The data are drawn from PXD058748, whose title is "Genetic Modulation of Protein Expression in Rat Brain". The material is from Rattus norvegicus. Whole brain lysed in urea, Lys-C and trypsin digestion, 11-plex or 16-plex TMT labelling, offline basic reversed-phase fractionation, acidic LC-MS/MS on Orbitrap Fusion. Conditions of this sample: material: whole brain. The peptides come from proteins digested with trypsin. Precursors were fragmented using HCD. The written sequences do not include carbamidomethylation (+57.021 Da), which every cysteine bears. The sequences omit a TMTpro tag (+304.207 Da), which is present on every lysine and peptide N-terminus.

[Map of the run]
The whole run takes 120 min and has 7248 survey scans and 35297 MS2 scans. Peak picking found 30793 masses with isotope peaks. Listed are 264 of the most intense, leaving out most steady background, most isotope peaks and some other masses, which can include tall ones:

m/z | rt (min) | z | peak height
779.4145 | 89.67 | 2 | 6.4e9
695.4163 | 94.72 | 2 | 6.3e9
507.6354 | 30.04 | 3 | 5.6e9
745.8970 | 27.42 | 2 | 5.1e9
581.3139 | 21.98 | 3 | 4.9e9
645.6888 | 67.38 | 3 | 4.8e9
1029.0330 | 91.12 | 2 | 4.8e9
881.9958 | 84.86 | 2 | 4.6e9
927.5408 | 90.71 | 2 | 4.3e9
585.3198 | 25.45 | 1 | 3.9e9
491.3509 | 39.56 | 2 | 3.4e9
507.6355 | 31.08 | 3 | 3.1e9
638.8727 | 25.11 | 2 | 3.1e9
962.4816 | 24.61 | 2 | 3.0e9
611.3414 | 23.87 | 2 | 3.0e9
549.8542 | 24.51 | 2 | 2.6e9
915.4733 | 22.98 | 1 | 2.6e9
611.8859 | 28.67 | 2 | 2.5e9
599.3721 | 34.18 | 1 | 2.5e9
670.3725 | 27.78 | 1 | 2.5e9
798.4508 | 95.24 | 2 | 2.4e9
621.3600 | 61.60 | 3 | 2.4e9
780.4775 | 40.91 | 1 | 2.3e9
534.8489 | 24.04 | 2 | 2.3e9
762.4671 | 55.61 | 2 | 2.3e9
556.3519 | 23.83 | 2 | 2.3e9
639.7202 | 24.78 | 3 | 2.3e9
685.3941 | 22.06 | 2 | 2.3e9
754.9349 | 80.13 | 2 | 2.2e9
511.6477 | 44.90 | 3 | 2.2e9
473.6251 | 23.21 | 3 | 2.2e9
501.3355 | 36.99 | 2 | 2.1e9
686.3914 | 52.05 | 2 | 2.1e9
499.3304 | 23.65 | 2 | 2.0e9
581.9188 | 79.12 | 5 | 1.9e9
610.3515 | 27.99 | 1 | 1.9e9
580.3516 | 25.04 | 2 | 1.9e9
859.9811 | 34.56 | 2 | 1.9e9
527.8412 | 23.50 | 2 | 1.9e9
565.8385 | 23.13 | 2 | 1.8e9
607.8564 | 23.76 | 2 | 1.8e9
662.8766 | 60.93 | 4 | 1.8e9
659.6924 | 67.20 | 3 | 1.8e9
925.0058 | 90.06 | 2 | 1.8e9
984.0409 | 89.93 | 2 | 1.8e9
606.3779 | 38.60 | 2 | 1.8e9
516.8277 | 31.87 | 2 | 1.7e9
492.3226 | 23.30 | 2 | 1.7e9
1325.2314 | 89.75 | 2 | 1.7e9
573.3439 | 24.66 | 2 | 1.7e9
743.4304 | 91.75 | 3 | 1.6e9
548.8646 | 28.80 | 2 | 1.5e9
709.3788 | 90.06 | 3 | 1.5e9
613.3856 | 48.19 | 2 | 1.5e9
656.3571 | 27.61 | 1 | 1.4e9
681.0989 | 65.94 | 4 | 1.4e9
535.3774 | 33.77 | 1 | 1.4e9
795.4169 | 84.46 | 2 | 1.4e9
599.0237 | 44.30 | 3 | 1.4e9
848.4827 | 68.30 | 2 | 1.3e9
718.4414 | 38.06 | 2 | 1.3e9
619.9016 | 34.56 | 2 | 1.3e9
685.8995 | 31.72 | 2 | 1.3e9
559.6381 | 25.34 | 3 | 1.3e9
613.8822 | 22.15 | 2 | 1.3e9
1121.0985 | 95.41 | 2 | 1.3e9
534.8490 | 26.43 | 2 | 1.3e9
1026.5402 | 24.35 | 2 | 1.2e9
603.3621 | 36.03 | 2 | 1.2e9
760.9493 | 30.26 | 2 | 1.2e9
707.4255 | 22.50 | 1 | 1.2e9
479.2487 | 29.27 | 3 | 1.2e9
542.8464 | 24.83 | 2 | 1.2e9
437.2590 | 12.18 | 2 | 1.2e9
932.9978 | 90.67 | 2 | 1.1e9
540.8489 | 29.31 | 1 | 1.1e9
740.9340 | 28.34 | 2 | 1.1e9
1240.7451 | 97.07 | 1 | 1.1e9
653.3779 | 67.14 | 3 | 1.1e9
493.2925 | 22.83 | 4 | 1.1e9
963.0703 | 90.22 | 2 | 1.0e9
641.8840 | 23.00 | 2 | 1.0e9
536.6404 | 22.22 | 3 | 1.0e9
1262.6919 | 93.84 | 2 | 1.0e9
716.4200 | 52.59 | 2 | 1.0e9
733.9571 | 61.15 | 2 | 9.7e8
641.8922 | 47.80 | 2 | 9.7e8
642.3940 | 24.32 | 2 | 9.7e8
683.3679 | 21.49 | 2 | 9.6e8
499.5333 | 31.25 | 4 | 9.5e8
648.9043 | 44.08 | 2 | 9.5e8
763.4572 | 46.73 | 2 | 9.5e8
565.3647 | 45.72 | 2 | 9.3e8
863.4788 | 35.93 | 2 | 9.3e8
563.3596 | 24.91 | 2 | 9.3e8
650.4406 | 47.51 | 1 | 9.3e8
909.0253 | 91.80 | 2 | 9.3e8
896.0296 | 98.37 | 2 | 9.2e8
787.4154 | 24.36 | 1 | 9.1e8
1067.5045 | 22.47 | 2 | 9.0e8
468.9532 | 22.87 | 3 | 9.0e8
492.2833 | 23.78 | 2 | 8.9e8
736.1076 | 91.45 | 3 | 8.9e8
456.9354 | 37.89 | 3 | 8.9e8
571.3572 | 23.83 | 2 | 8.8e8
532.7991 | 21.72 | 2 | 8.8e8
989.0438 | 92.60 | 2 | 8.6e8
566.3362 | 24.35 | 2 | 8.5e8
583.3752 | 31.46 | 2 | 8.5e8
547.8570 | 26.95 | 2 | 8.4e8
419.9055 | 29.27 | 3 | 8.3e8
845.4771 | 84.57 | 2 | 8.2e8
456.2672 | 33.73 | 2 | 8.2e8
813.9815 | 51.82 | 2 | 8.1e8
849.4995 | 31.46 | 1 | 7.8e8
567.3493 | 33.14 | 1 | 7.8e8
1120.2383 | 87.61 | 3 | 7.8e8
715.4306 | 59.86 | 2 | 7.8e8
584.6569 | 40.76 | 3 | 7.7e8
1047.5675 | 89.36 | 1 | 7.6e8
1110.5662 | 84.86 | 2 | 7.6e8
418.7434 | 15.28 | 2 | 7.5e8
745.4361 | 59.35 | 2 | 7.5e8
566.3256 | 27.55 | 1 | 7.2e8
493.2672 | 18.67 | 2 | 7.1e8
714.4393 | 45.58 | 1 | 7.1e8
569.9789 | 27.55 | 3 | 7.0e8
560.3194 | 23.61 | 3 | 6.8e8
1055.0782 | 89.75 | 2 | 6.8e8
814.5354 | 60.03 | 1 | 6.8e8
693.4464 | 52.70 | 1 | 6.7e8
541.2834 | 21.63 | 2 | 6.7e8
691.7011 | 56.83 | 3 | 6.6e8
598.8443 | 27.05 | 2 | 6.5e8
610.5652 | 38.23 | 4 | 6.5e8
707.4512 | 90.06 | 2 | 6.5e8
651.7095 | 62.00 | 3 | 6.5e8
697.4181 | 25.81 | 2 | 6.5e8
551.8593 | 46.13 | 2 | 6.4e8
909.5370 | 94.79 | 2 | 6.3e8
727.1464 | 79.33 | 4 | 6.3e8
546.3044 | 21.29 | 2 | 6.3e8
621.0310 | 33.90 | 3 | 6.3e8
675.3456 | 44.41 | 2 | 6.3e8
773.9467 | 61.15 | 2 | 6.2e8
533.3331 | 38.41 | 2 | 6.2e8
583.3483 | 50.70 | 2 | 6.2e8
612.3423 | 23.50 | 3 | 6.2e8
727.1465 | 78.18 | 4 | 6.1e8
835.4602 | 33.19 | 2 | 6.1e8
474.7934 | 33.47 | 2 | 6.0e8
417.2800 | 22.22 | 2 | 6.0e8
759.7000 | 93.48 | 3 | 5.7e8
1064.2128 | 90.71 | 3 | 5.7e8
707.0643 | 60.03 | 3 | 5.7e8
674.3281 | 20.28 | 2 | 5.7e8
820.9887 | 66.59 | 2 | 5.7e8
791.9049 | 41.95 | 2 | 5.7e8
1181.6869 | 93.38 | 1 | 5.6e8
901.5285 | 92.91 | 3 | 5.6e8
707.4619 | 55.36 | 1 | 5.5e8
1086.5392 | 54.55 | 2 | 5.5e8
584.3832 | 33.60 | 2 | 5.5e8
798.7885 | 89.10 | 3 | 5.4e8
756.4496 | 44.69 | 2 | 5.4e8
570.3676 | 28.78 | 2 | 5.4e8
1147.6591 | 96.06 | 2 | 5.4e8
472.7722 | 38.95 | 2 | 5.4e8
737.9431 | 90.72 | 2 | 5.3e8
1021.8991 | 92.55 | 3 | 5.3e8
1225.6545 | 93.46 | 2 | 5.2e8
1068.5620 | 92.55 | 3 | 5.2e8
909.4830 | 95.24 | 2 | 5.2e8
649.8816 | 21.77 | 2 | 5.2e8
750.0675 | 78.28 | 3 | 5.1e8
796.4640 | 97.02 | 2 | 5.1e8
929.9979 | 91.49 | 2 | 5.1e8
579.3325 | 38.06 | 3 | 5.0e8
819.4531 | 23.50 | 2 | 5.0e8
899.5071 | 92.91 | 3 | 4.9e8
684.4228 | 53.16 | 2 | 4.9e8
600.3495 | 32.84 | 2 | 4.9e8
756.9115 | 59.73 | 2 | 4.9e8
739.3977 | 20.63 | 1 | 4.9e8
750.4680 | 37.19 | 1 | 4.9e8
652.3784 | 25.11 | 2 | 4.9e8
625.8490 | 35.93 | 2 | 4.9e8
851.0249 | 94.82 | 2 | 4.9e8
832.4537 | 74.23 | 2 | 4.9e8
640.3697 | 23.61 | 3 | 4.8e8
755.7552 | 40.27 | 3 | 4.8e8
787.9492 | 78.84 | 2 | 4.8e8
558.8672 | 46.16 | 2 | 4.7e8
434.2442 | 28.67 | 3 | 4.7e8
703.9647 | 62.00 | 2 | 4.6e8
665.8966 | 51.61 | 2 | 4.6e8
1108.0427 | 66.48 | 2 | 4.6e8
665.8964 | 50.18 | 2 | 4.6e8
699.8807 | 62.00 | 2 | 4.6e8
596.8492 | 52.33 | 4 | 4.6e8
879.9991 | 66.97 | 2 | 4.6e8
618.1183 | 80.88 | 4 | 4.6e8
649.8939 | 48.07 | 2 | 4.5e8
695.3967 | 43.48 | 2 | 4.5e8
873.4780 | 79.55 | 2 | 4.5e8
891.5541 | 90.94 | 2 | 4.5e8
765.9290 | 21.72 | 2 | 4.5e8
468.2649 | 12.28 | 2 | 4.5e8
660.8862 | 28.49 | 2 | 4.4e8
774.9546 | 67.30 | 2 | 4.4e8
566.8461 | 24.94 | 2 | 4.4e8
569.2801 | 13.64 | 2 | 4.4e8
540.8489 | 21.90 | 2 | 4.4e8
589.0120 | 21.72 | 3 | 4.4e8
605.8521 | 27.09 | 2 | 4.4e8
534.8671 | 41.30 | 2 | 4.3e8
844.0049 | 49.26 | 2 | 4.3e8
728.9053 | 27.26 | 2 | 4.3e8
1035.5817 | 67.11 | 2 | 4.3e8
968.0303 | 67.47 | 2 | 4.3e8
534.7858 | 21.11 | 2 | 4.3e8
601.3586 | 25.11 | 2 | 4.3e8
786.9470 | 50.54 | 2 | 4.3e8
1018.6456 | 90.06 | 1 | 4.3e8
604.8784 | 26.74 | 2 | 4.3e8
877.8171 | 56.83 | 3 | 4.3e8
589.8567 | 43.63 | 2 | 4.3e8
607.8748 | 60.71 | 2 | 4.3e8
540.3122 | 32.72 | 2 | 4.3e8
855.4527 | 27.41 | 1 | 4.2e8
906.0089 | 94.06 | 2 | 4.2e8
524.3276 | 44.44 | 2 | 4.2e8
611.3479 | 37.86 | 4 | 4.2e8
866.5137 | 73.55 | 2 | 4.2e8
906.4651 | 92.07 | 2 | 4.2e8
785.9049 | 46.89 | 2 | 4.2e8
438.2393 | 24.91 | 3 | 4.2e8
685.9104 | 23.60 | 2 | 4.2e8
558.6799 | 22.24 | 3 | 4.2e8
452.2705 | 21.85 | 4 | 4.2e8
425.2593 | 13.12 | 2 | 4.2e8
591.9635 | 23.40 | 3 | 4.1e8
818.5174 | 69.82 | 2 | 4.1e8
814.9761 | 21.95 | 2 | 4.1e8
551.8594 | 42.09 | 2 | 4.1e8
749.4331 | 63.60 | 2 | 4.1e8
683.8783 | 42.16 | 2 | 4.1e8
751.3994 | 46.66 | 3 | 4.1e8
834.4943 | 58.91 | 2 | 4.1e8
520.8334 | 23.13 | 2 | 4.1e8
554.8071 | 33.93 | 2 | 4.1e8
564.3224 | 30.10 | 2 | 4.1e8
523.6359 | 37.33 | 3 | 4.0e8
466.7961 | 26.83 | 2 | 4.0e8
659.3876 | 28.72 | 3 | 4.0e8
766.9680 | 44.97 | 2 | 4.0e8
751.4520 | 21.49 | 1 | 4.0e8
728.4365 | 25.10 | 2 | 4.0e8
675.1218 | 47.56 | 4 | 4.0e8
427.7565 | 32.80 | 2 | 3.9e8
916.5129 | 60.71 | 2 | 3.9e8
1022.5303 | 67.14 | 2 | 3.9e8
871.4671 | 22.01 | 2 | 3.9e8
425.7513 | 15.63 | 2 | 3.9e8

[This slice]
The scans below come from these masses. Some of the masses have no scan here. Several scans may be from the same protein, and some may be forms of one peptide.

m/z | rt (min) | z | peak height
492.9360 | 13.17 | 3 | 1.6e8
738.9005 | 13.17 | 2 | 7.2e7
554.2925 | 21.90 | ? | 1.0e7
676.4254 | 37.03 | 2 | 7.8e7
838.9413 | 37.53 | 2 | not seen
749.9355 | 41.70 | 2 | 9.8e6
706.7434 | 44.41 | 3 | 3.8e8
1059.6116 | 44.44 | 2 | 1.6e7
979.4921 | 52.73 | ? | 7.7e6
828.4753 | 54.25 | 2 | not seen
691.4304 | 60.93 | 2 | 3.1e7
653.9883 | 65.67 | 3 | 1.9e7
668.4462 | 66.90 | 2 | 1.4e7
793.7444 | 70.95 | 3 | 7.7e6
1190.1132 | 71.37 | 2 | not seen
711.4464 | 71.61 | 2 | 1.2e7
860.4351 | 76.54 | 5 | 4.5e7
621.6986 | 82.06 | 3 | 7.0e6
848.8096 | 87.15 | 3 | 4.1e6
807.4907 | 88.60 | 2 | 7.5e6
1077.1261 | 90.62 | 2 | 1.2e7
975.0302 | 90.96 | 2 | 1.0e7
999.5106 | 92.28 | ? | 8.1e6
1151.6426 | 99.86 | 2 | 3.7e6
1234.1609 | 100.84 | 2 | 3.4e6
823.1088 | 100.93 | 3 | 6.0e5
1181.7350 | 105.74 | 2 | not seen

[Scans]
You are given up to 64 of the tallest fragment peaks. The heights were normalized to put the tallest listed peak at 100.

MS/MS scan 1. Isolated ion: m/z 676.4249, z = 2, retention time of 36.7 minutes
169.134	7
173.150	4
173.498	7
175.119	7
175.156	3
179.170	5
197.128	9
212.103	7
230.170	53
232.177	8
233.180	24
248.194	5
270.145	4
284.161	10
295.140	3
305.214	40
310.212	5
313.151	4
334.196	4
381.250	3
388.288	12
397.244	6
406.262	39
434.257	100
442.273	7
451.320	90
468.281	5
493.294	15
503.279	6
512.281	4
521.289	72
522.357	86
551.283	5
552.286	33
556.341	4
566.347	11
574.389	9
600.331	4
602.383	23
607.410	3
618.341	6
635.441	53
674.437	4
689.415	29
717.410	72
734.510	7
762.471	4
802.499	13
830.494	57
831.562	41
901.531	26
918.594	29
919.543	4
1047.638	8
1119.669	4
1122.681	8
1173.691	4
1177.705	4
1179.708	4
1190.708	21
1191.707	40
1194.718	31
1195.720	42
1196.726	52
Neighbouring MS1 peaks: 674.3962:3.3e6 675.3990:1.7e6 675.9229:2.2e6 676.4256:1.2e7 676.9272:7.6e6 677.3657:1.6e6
Assignments:
ion	m/z
y1	451.320
y2	522.357
y3	635.441
y4	734.510
y5	831.562
y6	918.594
b1	434.257
b2	521.289
b3	618.341
b4	717.410
b5	830.494
b6	901.531
b2-H2O	503.279
b3-H2O	600.331
a1	406.262
a2	493.294
a4	689.415
a5	802.499
int(PV-CO)	169.134
int(PV)	197.128
int(SPV)	284.161
int(PVI)	310.212
int(PVIA)	381.250
int(SPVI)	397.244
whole tag	305.214
Top candidate: ESPVIAK [95%]

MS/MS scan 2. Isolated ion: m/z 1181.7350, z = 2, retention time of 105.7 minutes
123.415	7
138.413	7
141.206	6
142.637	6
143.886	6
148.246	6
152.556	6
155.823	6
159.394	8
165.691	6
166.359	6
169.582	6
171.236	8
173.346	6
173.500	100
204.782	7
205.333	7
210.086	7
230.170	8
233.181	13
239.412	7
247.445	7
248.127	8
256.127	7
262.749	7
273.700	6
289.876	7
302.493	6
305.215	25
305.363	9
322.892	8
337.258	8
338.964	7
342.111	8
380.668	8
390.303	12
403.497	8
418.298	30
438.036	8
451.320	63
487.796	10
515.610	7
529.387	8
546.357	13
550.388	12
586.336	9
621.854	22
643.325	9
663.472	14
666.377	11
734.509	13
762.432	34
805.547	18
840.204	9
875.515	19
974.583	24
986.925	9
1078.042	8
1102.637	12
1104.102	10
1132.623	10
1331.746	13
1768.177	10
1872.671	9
Assignments:
ion	m/z
y1	451.320
y2	550.388
y3	663.472
y4	734.509
y5	805.547
b1	418.298
b2	546.357
b4	762.432
b5	875.515
b6	974.583
b7	1102.637
b10	1331.746
a1	390.303
whole tag	305.215
Top candidate: LQESLVQSAAIIAALVK [99%]

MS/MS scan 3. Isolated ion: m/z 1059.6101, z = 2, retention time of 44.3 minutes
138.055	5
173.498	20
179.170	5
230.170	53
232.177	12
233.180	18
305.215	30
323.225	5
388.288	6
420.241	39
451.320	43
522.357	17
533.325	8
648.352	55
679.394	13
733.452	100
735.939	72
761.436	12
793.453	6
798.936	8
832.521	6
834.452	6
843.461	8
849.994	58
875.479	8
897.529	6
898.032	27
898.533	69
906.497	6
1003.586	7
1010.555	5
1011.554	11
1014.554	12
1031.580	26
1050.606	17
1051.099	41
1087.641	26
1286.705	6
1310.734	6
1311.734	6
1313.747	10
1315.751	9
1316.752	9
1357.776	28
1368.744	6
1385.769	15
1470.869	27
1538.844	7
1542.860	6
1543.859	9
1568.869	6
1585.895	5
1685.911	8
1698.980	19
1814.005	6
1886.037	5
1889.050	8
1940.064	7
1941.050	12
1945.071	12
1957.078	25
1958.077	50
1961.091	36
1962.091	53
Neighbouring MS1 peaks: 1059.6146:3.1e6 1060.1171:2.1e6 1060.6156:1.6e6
Assignments:
ion	m/z
y1	451.320
y2	522.357
y4	733.452
y5	832.521
y8	1087.641
y10	1357.776
y10(2+)	679.394
y11	1470.869
y11(2+)	735.939
y12	1585.895
y12(2+)	793.453
y13	1698.980
y13(2+)	849.994
b1	420.241
b2	533.325
b3	648.352
b4	761.436
b5	875.479
b6	1031.580
b9	1286.705
b10	1385.769
b12(2+)	798.936
b13(2+)	834.452
y12-NH3	1568.869
b6-NH3	1014.554
b10-NH3	1368.744
a6	1003.586
prec-H2O(2+)	1050.606
prec-NH3(2+)	1051.099
whole tag	305.215
Top candidate: DLDINRPGTVPNAK [99%]

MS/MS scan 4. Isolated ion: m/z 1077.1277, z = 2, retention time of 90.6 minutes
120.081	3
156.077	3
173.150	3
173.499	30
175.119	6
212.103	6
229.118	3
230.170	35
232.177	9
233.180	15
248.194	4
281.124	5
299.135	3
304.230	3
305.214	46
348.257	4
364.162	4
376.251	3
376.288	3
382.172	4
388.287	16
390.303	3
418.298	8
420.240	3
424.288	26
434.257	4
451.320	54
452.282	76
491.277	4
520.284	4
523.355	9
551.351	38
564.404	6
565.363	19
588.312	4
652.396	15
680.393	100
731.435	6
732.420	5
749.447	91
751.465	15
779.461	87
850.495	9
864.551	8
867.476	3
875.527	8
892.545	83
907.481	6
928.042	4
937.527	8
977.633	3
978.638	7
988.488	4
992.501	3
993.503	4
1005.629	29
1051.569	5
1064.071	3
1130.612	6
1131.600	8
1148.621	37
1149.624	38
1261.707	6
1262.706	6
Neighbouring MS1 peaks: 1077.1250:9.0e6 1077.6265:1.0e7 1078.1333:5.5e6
Assignments:
ion	m/z
y1	451.320
y2	565.363
y3	652.396
y4	749.447
y5	850.495
y6	937.527
y7	1051.569
y8	1148.621
y9	1261.707
b1	452.282
b2	551.351
b3	680.393
b4	779.461
b5	892.545
b6	1005.629
y4-H2O	731.435
y4-NH3	732.420
y8-H2O	1130.612
y8-NH3	1131.600
a1	424.288
a2	523.355
a4	751.465
a5	864.551
a6	977.633
int(PN)	212.103
int(VE)	229.118
int(PNS-H2O)	281.124
int(PNS)	299.135
imm(F)	120.081
whole tag	305.214
y8 M+1	1149.624
y9 M+1	1262.706
Top candidate: FVEVLLPNSTPSNK [99%]

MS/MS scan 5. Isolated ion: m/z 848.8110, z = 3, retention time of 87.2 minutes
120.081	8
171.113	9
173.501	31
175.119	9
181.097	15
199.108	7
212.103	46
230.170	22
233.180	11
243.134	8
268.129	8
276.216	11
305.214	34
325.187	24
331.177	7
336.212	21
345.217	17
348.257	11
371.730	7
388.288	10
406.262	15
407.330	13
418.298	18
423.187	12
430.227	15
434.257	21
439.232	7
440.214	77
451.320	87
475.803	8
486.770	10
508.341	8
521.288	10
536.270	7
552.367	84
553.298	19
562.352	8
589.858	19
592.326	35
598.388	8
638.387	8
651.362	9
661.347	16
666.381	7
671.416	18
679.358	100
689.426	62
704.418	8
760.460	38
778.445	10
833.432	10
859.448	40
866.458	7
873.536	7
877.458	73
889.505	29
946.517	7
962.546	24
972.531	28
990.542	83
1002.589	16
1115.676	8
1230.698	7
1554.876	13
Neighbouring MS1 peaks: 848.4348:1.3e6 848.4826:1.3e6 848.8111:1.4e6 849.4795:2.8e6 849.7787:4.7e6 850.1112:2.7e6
Assignments:
ion	m/z
y1	451.320
y2	552.367
y3	689.426
y3(2+)	345.217
y4	760.460
y5	889.505
y6	1002.589
y7	1115.676
y8	1230.698
y11	1554.876
b1	434.257
b2	521.288
b3	592.326
b4	679.358
b6	877.458
b7	990.542
y3-H2O	671.416
y3-H2O(2+)	336.212
y4-H2O(2+)	371.730
b4-H2O	661.347
b6-H2O	859.448
b7-H2O	972.531
a1	406.262
a4	651.362
a7	962.546
int(PT-CO)	171.113
int(PT-H2O)	181.097
int(PT)	199.108
int(PN)	212.103
int(LE)	243.134
int(IPN)	325.187
int(PNLD)	440.214
int(PNLDL)	553.298
int(PNLDLL)	666.381
whole tag	305.214
Top candidate: ESASPTIPNLDLLEAHTK [99%]

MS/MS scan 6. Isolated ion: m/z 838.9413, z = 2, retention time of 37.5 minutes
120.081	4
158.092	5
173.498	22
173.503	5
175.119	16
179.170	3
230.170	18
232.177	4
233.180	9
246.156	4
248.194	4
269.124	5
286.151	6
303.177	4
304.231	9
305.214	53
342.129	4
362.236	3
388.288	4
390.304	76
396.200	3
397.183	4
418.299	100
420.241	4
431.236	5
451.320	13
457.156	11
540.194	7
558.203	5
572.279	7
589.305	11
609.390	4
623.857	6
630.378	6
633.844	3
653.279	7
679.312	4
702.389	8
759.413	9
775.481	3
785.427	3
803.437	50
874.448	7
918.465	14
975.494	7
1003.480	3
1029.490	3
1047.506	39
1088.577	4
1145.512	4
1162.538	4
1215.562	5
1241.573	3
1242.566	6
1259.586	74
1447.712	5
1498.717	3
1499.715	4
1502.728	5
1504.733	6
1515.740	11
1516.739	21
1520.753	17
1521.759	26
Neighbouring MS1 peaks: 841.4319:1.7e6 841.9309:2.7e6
Assignments:
ion	m/z
y1	175.119
y2	303.177
y3	431.236
y5	589.305
y6	702.389
y7	803.437
y8	918.465
y9	1047.506
y10	1162.538
y11	1259.586
b1	418.299
b3	630.378
b5	874.448
b6	975.494
b7	1088.577
y1-NH3	158.092
y2-NH3	286.151
y5-NH3	572.279
y7-H2O	785.427
y9-H2O	1029.490
y10-NH3	1145.512
y11-H2O	1241.573
y11-NH3	1242.566
a1	390.304
int(PDE)	342.129
int(PDED)	457.156
int(PDEDT)	558.203
whole tag	305.214
Top candidate: IPDEDTIGTQQR [99%]

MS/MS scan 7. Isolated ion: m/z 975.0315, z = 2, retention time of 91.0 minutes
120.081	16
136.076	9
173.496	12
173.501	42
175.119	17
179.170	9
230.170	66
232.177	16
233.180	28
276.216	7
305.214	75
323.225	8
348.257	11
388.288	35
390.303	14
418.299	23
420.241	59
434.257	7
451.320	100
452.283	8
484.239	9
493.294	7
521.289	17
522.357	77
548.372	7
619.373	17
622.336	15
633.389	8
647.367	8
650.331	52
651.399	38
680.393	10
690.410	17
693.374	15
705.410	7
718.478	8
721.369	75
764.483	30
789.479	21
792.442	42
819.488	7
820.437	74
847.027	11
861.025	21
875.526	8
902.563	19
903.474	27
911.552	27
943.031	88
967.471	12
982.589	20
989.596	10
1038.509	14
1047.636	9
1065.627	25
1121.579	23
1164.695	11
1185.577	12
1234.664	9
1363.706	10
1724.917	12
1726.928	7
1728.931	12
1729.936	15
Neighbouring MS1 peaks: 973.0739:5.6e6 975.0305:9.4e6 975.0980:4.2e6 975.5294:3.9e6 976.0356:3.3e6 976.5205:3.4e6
Assignments:
ion	m/z
y1	451.320
y2	522.357
y3	651.399
y4	764.483
y5	911.552
y6	982.589
b1	420.241
b2	521.289
b3	650.331
b4	721.369
b5	820.437
b6	967.471
b7	1038.509
b8	1185.577
y3-H2O	633.389
y7-CH4SO	1065.627
y8-CH4SO	1164.695
b6-CH4SO	903.474
b8-CH4SO	1121.579
b9-CH4SO	1234.664
b10-CH4SO	1363.706
a2	493.294
a3	622.336
a4	693.374
a5	792.442
prec-CH4SO(2+)	943.031
imm(F)	120.081
whole tag	305.214
Top candidate: DTEAVM[Oxidation]AFLEAK [99%]

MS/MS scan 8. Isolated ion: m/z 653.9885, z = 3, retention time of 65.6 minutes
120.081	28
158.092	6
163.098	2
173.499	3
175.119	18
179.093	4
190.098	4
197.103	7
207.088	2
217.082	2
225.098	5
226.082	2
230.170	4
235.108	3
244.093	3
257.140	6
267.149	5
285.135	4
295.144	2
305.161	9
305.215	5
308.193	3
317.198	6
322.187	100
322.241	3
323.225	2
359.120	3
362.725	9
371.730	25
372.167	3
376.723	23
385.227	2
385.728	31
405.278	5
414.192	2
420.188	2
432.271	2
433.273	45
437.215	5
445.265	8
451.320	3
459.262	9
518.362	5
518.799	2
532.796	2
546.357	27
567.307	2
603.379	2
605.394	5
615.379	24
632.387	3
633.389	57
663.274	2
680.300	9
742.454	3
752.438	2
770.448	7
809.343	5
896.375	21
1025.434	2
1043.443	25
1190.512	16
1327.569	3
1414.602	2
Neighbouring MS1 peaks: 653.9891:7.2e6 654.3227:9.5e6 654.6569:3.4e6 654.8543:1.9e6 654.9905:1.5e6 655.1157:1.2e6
Assignments:
ion	m/z
y1	175.119
y2	322.187
y3	437.215
y5	680.300
y6	809.343
y7	896.375
y8	1043.443
y9	1190.512
y10	1327.569
y11	1414.602
b1	433.273
b2	546.357
b3	633.389
b4	770.448
b4(2+)	385.728
b5(2+)	459.262
b6(2+)	532.796
y1-NH3	158.092
y2-NH3	305.161
y3-NH3	420.188
y5-NH3	663.274
y8-H2O	1025.434
b3-H2O	615.379
b4-H2O	752.438
b4-H2O(2+)	376.723
b7-H2O(2+)	567.307
a1	405.278
a2	518.362
a3	605.394
a4	742.454
int(SH-CO)	197.103
int(SH-H2O)	207.088
int(SE)	217.082
int(SH)	225.098
int(EN-H2O)	226.082
int(FS)	235.108
int(EN)	244.093
int(HF-CO)	257.140
int(FF-CO)	267.149
int(HF)	285.135
int(FF)	295.144
int(NED)	359.120
int(SHF)	372.167
imm(F)	120.081
whole tag	305.215
Top candidate: QISHFFSENEDFR [99%]

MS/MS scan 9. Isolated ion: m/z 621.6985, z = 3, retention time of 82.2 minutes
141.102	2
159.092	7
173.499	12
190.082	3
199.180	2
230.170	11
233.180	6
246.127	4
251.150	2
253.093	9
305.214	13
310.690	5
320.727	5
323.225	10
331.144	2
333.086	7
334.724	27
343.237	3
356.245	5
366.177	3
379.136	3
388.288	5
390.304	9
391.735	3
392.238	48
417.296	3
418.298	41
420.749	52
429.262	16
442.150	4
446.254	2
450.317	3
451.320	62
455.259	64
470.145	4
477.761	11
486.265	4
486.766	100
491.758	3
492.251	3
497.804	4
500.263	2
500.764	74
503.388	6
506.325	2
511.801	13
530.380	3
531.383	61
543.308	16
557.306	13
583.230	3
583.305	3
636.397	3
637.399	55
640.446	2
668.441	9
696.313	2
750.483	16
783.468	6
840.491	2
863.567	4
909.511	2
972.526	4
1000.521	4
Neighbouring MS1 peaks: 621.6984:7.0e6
Assignments:
ion	m/z
y1	451.320
y2	637.399
y3	750.483
y4	863.567
b1	418.298
b2	531.383
b3	668.441
b3(2+)	334.724
b4	783.468
b4(2+)	392.238
b5	840.491
b5(2+)	420.749
b6	1000.521
b6(2+)	500.764
b7(2+)	557.306
y2-NH3(2+)	310.690
b6-H2O(2+)	491.758
a1	390.304
a2	503.388
a3	640.446
a6	972.526
int(IH)	251.150
int(HD)	253.093
int(GCL)	331.144
int(DGC)	333.086
int(IHD)	366.177
int(HDGC)	470.145
imm(W)	159.092
whole tag	305.214
Top candidate: LIHDGCLLWK [99%]

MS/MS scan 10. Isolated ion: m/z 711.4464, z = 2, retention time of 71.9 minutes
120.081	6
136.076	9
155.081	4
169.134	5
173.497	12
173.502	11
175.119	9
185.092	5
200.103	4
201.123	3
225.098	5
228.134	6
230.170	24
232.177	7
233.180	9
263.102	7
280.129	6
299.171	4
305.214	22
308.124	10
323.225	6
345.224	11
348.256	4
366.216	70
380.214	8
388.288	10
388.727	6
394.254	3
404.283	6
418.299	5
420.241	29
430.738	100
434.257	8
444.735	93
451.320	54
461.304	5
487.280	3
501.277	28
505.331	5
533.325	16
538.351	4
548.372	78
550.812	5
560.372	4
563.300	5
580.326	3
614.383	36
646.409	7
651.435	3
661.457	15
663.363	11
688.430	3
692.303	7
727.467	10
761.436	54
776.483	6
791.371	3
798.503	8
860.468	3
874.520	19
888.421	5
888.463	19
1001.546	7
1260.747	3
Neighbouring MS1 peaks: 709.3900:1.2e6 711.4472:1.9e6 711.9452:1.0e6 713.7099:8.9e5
Assignments:
ion	m/z
y1	451.320
y2	548.372
y3	661.457
y4	776.483
b1	420.241
b2	533.325
b3	646.409
b4	761.436
b5	874.520
a2	505.331
whole tag	305.214
Top candidate: DIIDIPK [98%]

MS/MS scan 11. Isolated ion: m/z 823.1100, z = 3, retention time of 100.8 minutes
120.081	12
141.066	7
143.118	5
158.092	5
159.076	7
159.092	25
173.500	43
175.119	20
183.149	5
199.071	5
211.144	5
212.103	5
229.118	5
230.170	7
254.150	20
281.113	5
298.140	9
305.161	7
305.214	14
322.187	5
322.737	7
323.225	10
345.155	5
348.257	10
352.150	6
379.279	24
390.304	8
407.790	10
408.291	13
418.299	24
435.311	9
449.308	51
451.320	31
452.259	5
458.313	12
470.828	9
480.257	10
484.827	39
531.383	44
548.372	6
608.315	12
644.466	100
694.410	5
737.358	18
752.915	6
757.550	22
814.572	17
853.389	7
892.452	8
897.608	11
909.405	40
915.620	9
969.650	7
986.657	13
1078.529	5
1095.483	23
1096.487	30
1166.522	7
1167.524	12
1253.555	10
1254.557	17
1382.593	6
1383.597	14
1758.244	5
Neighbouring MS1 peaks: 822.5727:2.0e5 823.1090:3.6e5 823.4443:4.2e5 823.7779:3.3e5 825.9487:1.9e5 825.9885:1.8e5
Assignments:
ion	m/z
y1	175.119
y2	322.187
y4	480.257
y5	608.315
y6	737.358
y8	909.405
y9	1095.483
y10	1166.522
y11	1253.555
y12	1382.593
b1	418.299
b2	531.383
b3	644.466
b4	757.550
b5	814.572
b6	915.620
b7	986.657
y1-NH3	158.092
y2-NH3	305.161
b6-H2O	897.608
a1	390.304
int(GT-H2O)	141.066
int(GT)	159.076
int(VE)	229.118
int(SAW)	345.155
imm(F)	120.081
imm(W)	159.092
whole tag	305.214
y9 M+1	1096.487
Top candidate: ILLLGTAVESAWGDEQSAFR [99%]

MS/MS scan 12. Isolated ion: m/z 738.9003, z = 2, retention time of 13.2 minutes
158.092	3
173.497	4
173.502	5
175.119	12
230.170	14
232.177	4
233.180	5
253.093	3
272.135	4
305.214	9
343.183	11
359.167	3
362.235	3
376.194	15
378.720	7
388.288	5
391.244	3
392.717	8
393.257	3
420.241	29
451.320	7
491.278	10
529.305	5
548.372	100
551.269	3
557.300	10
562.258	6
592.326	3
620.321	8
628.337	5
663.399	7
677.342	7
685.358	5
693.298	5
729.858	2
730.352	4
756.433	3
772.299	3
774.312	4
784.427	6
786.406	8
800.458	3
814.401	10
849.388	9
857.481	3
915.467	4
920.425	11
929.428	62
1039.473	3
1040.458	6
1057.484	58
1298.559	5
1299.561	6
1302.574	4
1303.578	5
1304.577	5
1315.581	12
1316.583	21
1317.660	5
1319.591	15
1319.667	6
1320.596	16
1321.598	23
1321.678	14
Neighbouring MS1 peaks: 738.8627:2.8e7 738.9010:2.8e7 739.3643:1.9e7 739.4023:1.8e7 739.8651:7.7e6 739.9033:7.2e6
Assignments:
ion	m/z
y1	451.320
y2	548.372
y3	663.399
y4	800.458
y5	857.481
b1	362.235
b2	491.278
b3	620.321
b4	677.342
b5	814.401
b6	929.428
y5-H2O(2+)	420.241
a3	592.326
a5	786.406
whole tag	305.214
Top candidate: GEEGHDPK [99%]
Likely also present: DHAGVMGESNR, charge 2, m/z 738.86; its peaks: y1 175.119, y3 376.194, b2 557.300, y5 562.258, b3 628.337, b4 685.358, y6 693.298, b5 784.427, y8 849.388, b6 915.467, y9 920.425, y10 1057.484

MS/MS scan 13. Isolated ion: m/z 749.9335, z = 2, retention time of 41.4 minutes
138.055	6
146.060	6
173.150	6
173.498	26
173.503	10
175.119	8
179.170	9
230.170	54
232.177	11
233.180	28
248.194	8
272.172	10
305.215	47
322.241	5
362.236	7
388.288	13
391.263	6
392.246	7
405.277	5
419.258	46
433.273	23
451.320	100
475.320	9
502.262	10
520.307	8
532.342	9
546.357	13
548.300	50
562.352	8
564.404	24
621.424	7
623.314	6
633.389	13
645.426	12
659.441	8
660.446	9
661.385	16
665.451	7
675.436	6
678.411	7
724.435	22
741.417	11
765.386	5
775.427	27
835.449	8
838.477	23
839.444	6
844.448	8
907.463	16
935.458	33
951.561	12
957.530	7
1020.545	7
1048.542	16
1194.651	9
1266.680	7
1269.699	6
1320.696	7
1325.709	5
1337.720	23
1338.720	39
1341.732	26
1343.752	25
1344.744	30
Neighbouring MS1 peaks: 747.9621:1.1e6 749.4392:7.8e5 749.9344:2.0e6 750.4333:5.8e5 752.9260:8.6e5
Assignments:
ion	m/z
y1	451.320
y2	564.404
y3	724.435
y4	838.477
y5	951.561
b1	419.258
b2	548.300
b3	661.385
b4	775.427
b5	935.458
b6	1048.542
a1	391.263
a2	520.307
a3	633.389
a5	907.463
a6	1020.545
prec-NH3(2+)	741.417
whole tag	305.215
Top candidate: NELNCIK [99%]

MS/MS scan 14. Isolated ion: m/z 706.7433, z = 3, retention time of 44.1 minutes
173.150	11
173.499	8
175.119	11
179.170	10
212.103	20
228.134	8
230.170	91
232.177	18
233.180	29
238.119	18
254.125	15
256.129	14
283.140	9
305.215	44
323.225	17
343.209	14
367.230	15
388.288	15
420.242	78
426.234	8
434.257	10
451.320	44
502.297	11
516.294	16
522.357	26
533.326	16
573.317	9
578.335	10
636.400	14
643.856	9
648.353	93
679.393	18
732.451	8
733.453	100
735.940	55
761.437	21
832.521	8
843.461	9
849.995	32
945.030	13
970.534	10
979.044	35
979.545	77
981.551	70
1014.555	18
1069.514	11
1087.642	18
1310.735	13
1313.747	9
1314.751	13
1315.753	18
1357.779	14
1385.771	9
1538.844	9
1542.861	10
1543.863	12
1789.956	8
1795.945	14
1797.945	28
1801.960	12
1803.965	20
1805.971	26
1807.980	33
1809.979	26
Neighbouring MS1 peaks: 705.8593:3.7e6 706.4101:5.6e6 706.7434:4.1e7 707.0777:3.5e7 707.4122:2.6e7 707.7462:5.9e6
The same neutral mass as scan 3, at another charge and at about the same time. The peaks in common include scan 3's y2, y4, y5, y8, y10, y10(2+), y11(2+) and y13(2+).
Assignments:
ion	m/z
y1	451.320
y2	522.357
y3	636.400
y4	733.453
y4(2+)	367.230
y5	832.521
y8	1087.642
y10	1357.779
y10(2+)	679.393
y11(2+)	735.940
y13(2+)	849.995
b1	420.242
b2	533.326
b3	648.353
b4	761.437
b6(2+)	516.294
b9(2+)	643.856
b10	1385.771
b6-NH3	1014.555
int(PN)	212.103
int(IN)	228.134
int(PGT-H2O)	238.119
int(PGT)	256.129
int(PNA)	283.140
whole tag	305.215
Top candidate: DLDINRPGTVPNAK [99%]

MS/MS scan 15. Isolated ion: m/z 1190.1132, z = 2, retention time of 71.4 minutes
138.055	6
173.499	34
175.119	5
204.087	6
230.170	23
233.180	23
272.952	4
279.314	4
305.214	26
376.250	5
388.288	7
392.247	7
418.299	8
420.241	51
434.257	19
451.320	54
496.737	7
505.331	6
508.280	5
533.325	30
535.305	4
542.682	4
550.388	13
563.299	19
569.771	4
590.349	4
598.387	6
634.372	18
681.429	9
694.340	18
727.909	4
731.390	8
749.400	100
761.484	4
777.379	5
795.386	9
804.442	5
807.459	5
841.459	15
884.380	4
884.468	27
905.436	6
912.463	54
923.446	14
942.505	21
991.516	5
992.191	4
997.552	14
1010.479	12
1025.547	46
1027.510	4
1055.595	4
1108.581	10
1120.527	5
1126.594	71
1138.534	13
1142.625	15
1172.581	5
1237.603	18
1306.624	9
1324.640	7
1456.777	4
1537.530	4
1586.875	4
Assignments:
ion	m/z
y1	451.320
y2	550.388
y3	681.429
y4	841.459
y5	942.505
y6	1055.595
y7	1142.625
y10	1456.777
b1	434.257
b2	563.299
b3	694.340
b4	795.386
b5	923.446
b6	1010.479
b7	1138.534
b8	1237.603
b9	1324.640
b4-H2O	777.379
b5-H2O	905.436
b7-H2O	1120.527
b9-H2O	1306.624
a2	535.305
whole tag	305.214
Top candidate: EEMTQSQVSITCMVK [99%]

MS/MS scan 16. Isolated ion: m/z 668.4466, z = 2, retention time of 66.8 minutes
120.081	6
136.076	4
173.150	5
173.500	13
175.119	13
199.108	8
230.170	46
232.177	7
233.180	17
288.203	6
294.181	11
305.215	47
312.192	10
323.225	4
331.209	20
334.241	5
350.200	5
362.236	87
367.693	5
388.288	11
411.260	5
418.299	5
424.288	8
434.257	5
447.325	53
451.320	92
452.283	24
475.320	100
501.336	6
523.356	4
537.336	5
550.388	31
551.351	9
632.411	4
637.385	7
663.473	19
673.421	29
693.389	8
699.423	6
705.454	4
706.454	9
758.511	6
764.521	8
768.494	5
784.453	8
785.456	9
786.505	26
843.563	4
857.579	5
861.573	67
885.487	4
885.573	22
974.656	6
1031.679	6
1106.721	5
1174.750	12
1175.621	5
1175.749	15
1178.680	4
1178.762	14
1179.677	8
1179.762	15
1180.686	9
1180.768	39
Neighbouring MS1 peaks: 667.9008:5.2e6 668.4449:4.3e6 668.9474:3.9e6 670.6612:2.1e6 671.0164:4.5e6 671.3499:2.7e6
Assignments:
ion	m/z
y1	451.320
y2	550.388
y3	663.473
y4	764.521
y5	861.573
y6	974.656
b1	362.236
b2	475.320
b4	673.421
b5	786.505
b6	885.573
y5-H2O	843.563
b5-H2O	768.494
a1	334.241
a2	447.325
a5	758.511
a6	857.579
int(PT)	199.108
int(LPT-H2O)	294.181
int(LPT)	312.192
int(PTLV)	411.260
whole tag	305.215
Top candidate: GLPTLVK [99%]

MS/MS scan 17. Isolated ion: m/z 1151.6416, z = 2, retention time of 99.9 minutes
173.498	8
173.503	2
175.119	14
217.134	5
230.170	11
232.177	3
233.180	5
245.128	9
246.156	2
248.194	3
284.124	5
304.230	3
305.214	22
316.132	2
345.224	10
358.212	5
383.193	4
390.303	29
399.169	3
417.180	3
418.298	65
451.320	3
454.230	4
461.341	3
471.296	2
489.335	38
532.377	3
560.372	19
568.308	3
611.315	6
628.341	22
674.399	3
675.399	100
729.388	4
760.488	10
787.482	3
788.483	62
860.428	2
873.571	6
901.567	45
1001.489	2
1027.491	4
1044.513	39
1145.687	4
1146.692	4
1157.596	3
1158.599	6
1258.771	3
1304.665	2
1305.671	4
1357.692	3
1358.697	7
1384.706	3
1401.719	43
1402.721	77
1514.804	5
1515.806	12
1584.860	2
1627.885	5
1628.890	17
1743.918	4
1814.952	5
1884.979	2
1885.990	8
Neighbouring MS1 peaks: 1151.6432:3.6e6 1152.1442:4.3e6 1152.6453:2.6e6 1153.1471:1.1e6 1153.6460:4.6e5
Assignments:
ion	m/z
y1	175.119
y2	246.156
y3	345.224
y6	628.341
y7	729.388
y8	860.428
y10	1044.513
y11	1157.596
y12	1304.665
y13	1401.719
y14	1514.804
y15	1627.885
y18	1884.979
b1	418.298
b2	489.335
b3	560.372
b4	675.399
b5	788.483
b6	901.567
b8	1145.687
b9	1258.771
y6-NH3	611.315
y10-NH3	1027.491
a1	390.303
a2	461.341
a3	532.377
a5	760.488
a6	873.571
int(PF-CO)	217.134
int(PF)	245.128
int(PGE)	284.124
int(PSM)	316.132
int(LPF)	358.212
int(PGEV)	383.193
int(PSMT)	417.180
int(PGEVA)	454.230
int(LLPF)	471.296
whole tag	305.214
b8 M+1	1146.692
Top candidate: LAADLLPFIPSMTPGEVAR [99%]

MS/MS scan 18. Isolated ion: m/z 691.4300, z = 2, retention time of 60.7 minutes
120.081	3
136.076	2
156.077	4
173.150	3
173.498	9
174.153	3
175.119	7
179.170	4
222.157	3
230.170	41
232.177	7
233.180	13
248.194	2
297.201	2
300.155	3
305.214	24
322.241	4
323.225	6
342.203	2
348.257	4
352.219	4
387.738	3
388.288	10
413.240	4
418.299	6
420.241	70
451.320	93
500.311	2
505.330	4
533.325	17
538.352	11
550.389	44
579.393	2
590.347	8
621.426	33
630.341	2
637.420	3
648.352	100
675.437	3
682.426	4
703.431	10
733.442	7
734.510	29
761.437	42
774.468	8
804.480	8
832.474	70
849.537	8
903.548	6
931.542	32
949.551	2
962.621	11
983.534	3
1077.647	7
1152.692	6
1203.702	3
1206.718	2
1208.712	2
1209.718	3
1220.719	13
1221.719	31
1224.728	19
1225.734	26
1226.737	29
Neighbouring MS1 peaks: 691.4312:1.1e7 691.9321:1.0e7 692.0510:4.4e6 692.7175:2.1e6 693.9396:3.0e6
Assignments:
ion	m/z
y1	451.320
y2	550.389
y3	621.426
y4	734.510
y5	849.537
y6	962.621
b1	420.241
b2	533.325
b3	648.352
b4	761.437
b5	832.474
b6	931.542
b3-H2O	630.341
a2	505.330
a4	733.442
a5	804.480
a6	903.548
prec-H2O(2+)	682.426
int(DLA)	300.155
int(LDL)	342.203
int(LDLA)	413.240
whole tag	305.214
Top candidate: DLDLAVK [98%]

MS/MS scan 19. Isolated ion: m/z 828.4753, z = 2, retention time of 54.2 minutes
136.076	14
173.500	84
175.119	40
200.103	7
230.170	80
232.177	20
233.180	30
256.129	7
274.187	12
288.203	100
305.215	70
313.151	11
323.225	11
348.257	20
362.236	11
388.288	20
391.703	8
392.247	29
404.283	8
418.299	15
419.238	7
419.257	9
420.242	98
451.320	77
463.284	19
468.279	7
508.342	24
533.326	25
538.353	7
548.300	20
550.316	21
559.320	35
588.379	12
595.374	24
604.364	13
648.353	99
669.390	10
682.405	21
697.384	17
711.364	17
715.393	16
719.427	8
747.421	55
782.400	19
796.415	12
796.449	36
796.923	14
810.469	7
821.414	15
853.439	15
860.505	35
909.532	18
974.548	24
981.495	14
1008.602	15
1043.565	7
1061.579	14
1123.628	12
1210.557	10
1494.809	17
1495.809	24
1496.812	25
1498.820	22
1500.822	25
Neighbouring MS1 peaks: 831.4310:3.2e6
Assignments:
ion	m/z
y1	451.320
y2	508.342
y3	595.374
y4	682.405
y5	796.449
y6	909.532
y7	1008.602
y8	1123.628
b1	420.242
b2	533.326
b3	648.353
b4	747.421
b5	860.505
b6	974.548
b7	1061.579
b7-H2O	1043.565
a1	392.247
a4	719.427
whole tag	305.215
Top candidate: DIDVLNSSGK [99%]

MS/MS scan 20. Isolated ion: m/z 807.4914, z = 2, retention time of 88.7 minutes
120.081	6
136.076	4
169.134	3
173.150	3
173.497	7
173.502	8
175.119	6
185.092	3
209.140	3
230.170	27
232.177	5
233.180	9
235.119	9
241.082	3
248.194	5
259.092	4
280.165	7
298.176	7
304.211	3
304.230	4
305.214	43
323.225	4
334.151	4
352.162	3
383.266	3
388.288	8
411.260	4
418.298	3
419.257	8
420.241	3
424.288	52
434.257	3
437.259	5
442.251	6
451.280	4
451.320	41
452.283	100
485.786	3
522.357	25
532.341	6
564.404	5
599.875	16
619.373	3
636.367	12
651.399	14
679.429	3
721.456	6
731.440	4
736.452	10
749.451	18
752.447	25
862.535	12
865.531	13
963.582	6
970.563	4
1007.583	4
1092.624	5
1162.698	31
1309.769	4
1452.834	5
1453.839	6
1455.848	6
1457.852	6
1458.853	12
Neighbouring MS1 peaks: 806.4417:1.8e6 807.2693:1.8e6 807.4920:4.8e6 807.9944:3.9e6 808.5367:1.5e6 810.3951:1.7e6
Assignments:
ion	m/z
y1	451.320
y2	522.357
y3	651.399
y4	752.447
y5	865.531
y8	1162.698
b1	452.283
b3	636.367
b4	749.451
b5	862.535
b6	963.582
b7	1092.624
b4-H2O	731.440
a1	424.288
a4	721.456
int(PS)	185.092
int(PSL-H2O)	280.165
int(PSL)	298.176
int(PSLL)	411.260
imm(F)	120.081
whole tag	305.214
Top candidate: FPSLLTEAK [99%]

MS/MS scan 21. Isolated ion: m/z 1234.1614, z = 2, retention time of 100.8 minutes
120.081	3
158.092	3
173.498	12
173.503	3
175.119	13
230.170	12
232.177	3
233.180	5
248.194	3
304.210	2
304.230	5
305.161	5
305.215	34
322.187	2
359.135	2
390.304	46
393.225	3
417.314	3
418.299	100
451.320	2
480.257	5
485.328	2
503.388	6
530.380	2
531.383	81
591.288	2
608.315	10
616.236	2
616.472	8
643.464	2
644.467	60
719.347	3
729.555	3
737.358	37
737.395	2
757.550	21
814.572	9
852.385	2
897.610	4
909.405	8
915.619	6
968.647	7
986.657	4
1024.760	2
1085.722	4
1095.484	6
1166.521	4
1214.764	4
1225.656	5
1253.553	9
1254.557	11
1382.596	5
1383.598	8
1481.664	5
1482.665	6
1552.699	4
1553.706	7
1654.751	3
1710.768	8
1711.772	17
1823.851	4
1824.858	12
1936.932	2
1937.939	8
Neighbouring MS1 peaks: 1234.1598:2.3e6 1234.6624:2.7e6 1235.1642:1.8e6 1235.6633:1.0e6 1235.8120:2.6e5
The same neutral mass as scan 11, in a different charge state and at about the same time. Recurring here: that scan's y4, y5, y6, y8, y9, y10, y11 and y12.
Assignments:
ion	m/z
y1	175.119
y2	322.187
y3	393.225
y4	480.257
y5	608.315
y6	737.358
y7	852.385
y8	909.405
y9	1095.484
y10	1166.521
y11	1253.553
y12	1382.596
y13	1481.664
y14	1552.699
y16	1710.768
y17	1823.851
y18	1936.932
b1	418.299
b2	531.383
b3	644.467
b4	757.550
b5	814.572
b6	915.619
b7	986.657
b8	1085.722
b9	1214.764
y1-NH3	158.092
y2-NH3	305.161
y5-NH3	591.288
y6-H2O	719.347
b6-H2O	897.610
b7-H2O	968.647
a1	390.304
a2	503.388
a3	616.472
a4	729.555
prec-NH3(2+)	1225.656
int(WGD)	359.135
imm(F)	120.081
whole tag	305.215
y11 M+1	1254.557
y12 M+1	1383.598
y13 M+1	1482.665
y14 M+1	1553.706
Top candidate: ILLLGTAVESAWGDEQSAFR [99%]

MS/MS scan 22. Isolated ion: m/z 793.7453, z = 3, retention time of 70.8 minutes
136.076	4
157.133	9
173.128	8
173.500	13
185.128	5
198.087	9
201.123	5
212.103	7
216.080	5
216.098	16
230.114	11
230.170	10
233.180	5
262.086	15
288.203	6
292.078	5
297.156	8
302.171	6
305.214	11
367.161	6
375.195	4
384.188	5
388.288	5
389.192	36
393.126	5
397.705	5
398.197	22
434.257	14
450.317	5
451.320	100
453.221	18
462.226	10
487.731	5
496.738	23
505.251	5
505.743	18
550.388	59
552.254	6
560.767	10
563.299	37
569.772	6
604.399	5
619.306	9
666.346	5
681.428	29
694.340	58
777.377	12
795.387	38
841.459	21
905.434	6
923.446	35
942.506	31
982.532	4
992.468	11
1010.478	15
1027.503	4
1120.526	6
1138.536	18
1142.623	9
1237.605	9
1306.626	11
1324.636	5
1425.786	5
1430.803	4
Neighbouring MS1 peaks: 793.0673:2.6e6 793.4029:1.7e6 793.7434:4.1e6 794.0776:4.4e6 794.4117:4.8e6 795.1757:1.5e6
The same neutral mass as scan 15, in a different charge state. Shared peaks include scan 15's b8, b9, y1, y2, y3, y4, y5 and y7.
Assignments:
ion	m/z
y1	451.320
y2	550.388
y3	681.428
y4	841.459
y5	942.506
y7	1142.623
b1	434.257
b2	563.299
b3	694.340
b4	795.387
b5	923.446
b6	1010.478
b7	1138.536
b8	1237.605
b9	1324.636
b4-H2O	777.377
b5-H2O	905.434
b6-H2O	992.468
b7-H2O	1120.526
b9-H2O	1306.626
a3	666.346
int(SI-CO)	173.128
int(QS-H2O)	198.087
int(SI)	201.123
int(TQ-H2O)	212.103
int(QS)	216.098
int(TQ)	230.114
int(TC)	262.086
int(CM)	292.078
int(SIT)	302.171
int(TCM)	393.126
whole tag	305.214
Top candidate: EEMTQSQVSITCMVK [99%]

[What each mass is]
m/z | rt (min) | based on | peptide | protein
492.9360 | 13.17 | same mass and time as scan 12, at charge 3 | GEEGHDPK | Hnrnpa3
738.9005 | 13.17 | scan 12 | GEEGHDPK | Hnrnpa3
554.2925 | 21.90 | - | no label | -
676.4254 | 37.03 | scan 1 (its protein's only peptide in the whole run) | ESPVIAK | Kcnc1 (rests on one peptide)
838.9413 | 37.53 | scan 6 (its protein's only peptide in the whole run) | IPDEDTIGTQQR | R3hdm1 (rests on one peptide)
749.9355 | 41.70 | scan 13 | NELNCIK | Crppa
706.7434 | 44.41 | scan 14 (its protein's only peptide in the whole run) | DLDINRPGTVPNAK | Ndrg4 (rests on one peptide)
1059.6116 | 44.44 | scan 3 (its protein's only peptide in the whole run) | DLDINRPGTVPNAK | Ndrg4 (rests on one peptide)
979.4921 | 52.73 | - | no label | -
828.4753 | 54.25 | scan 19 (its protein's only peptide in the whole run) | DIDVLNSSGK | Smarca1 (rests on one peptide)
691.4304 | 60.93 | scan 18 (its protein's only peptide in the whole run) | DLDLAVK | Ttc38 (rests on one peptide)
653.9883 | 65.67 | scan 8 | QISHFFSENEDFR | Trim32
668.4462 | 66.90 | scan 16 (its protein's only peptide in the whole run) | GLPTLVK | Rabgap1l (rests on one peptide)
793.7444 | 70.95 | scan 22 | EEMTQSQVSITCMVK | LOC367586 protein (Q5M7V3)
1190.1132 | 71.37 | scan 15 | EEMTQSQVSITCMVK | LOC367586 protein (Q5M7V3)
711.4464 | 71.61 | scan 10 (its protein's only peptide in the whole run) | DIIDIPK | Rnf146 (rests on one peptide)
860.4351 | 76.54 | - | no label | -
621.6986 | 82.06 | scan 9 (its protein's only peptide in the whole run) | LIHDGCLLWK | Arhgef2 (rests on one peptide)
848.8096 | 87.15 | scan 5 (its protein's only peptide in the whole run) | ESASPTIPNLDLLEAHTK | Phf2 (rests on one peptide)
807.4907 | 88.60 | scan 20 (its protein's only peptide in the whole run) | FPSLLTEAK | Dcun1d3 (rests on one peptide)
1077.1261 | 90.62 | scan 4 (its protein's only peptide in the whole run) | FVEVLLPNSTPSNK | Samd9 (rests on one peptide)
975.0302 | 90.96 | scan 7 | DTEAVM[Oxidation]AFLEAK | Cep170
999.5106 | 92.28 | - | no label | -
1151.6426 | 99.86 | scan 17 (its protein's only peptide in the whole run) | LAADLLPFIPSMTPGEVAR | Tbrg4 (rests on one peptide)
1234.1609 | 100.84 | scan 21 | ILLLGTAVESAWGDEQSAFR | Gja1
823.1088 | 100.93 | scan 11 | ILLLGTAVESAWGDEQSAFR | Gja1
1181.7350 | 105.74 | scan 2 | LQESLVQSAAIIAALVK | Crppa

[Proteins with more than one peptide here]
- Scans 2 and 13: 2 peptides of D-ribitol-5-phosphate cytidylyltransferase (Crppa, Q5S6T3). These scans cover residues 305-311 and 418-434 of its 447 residues.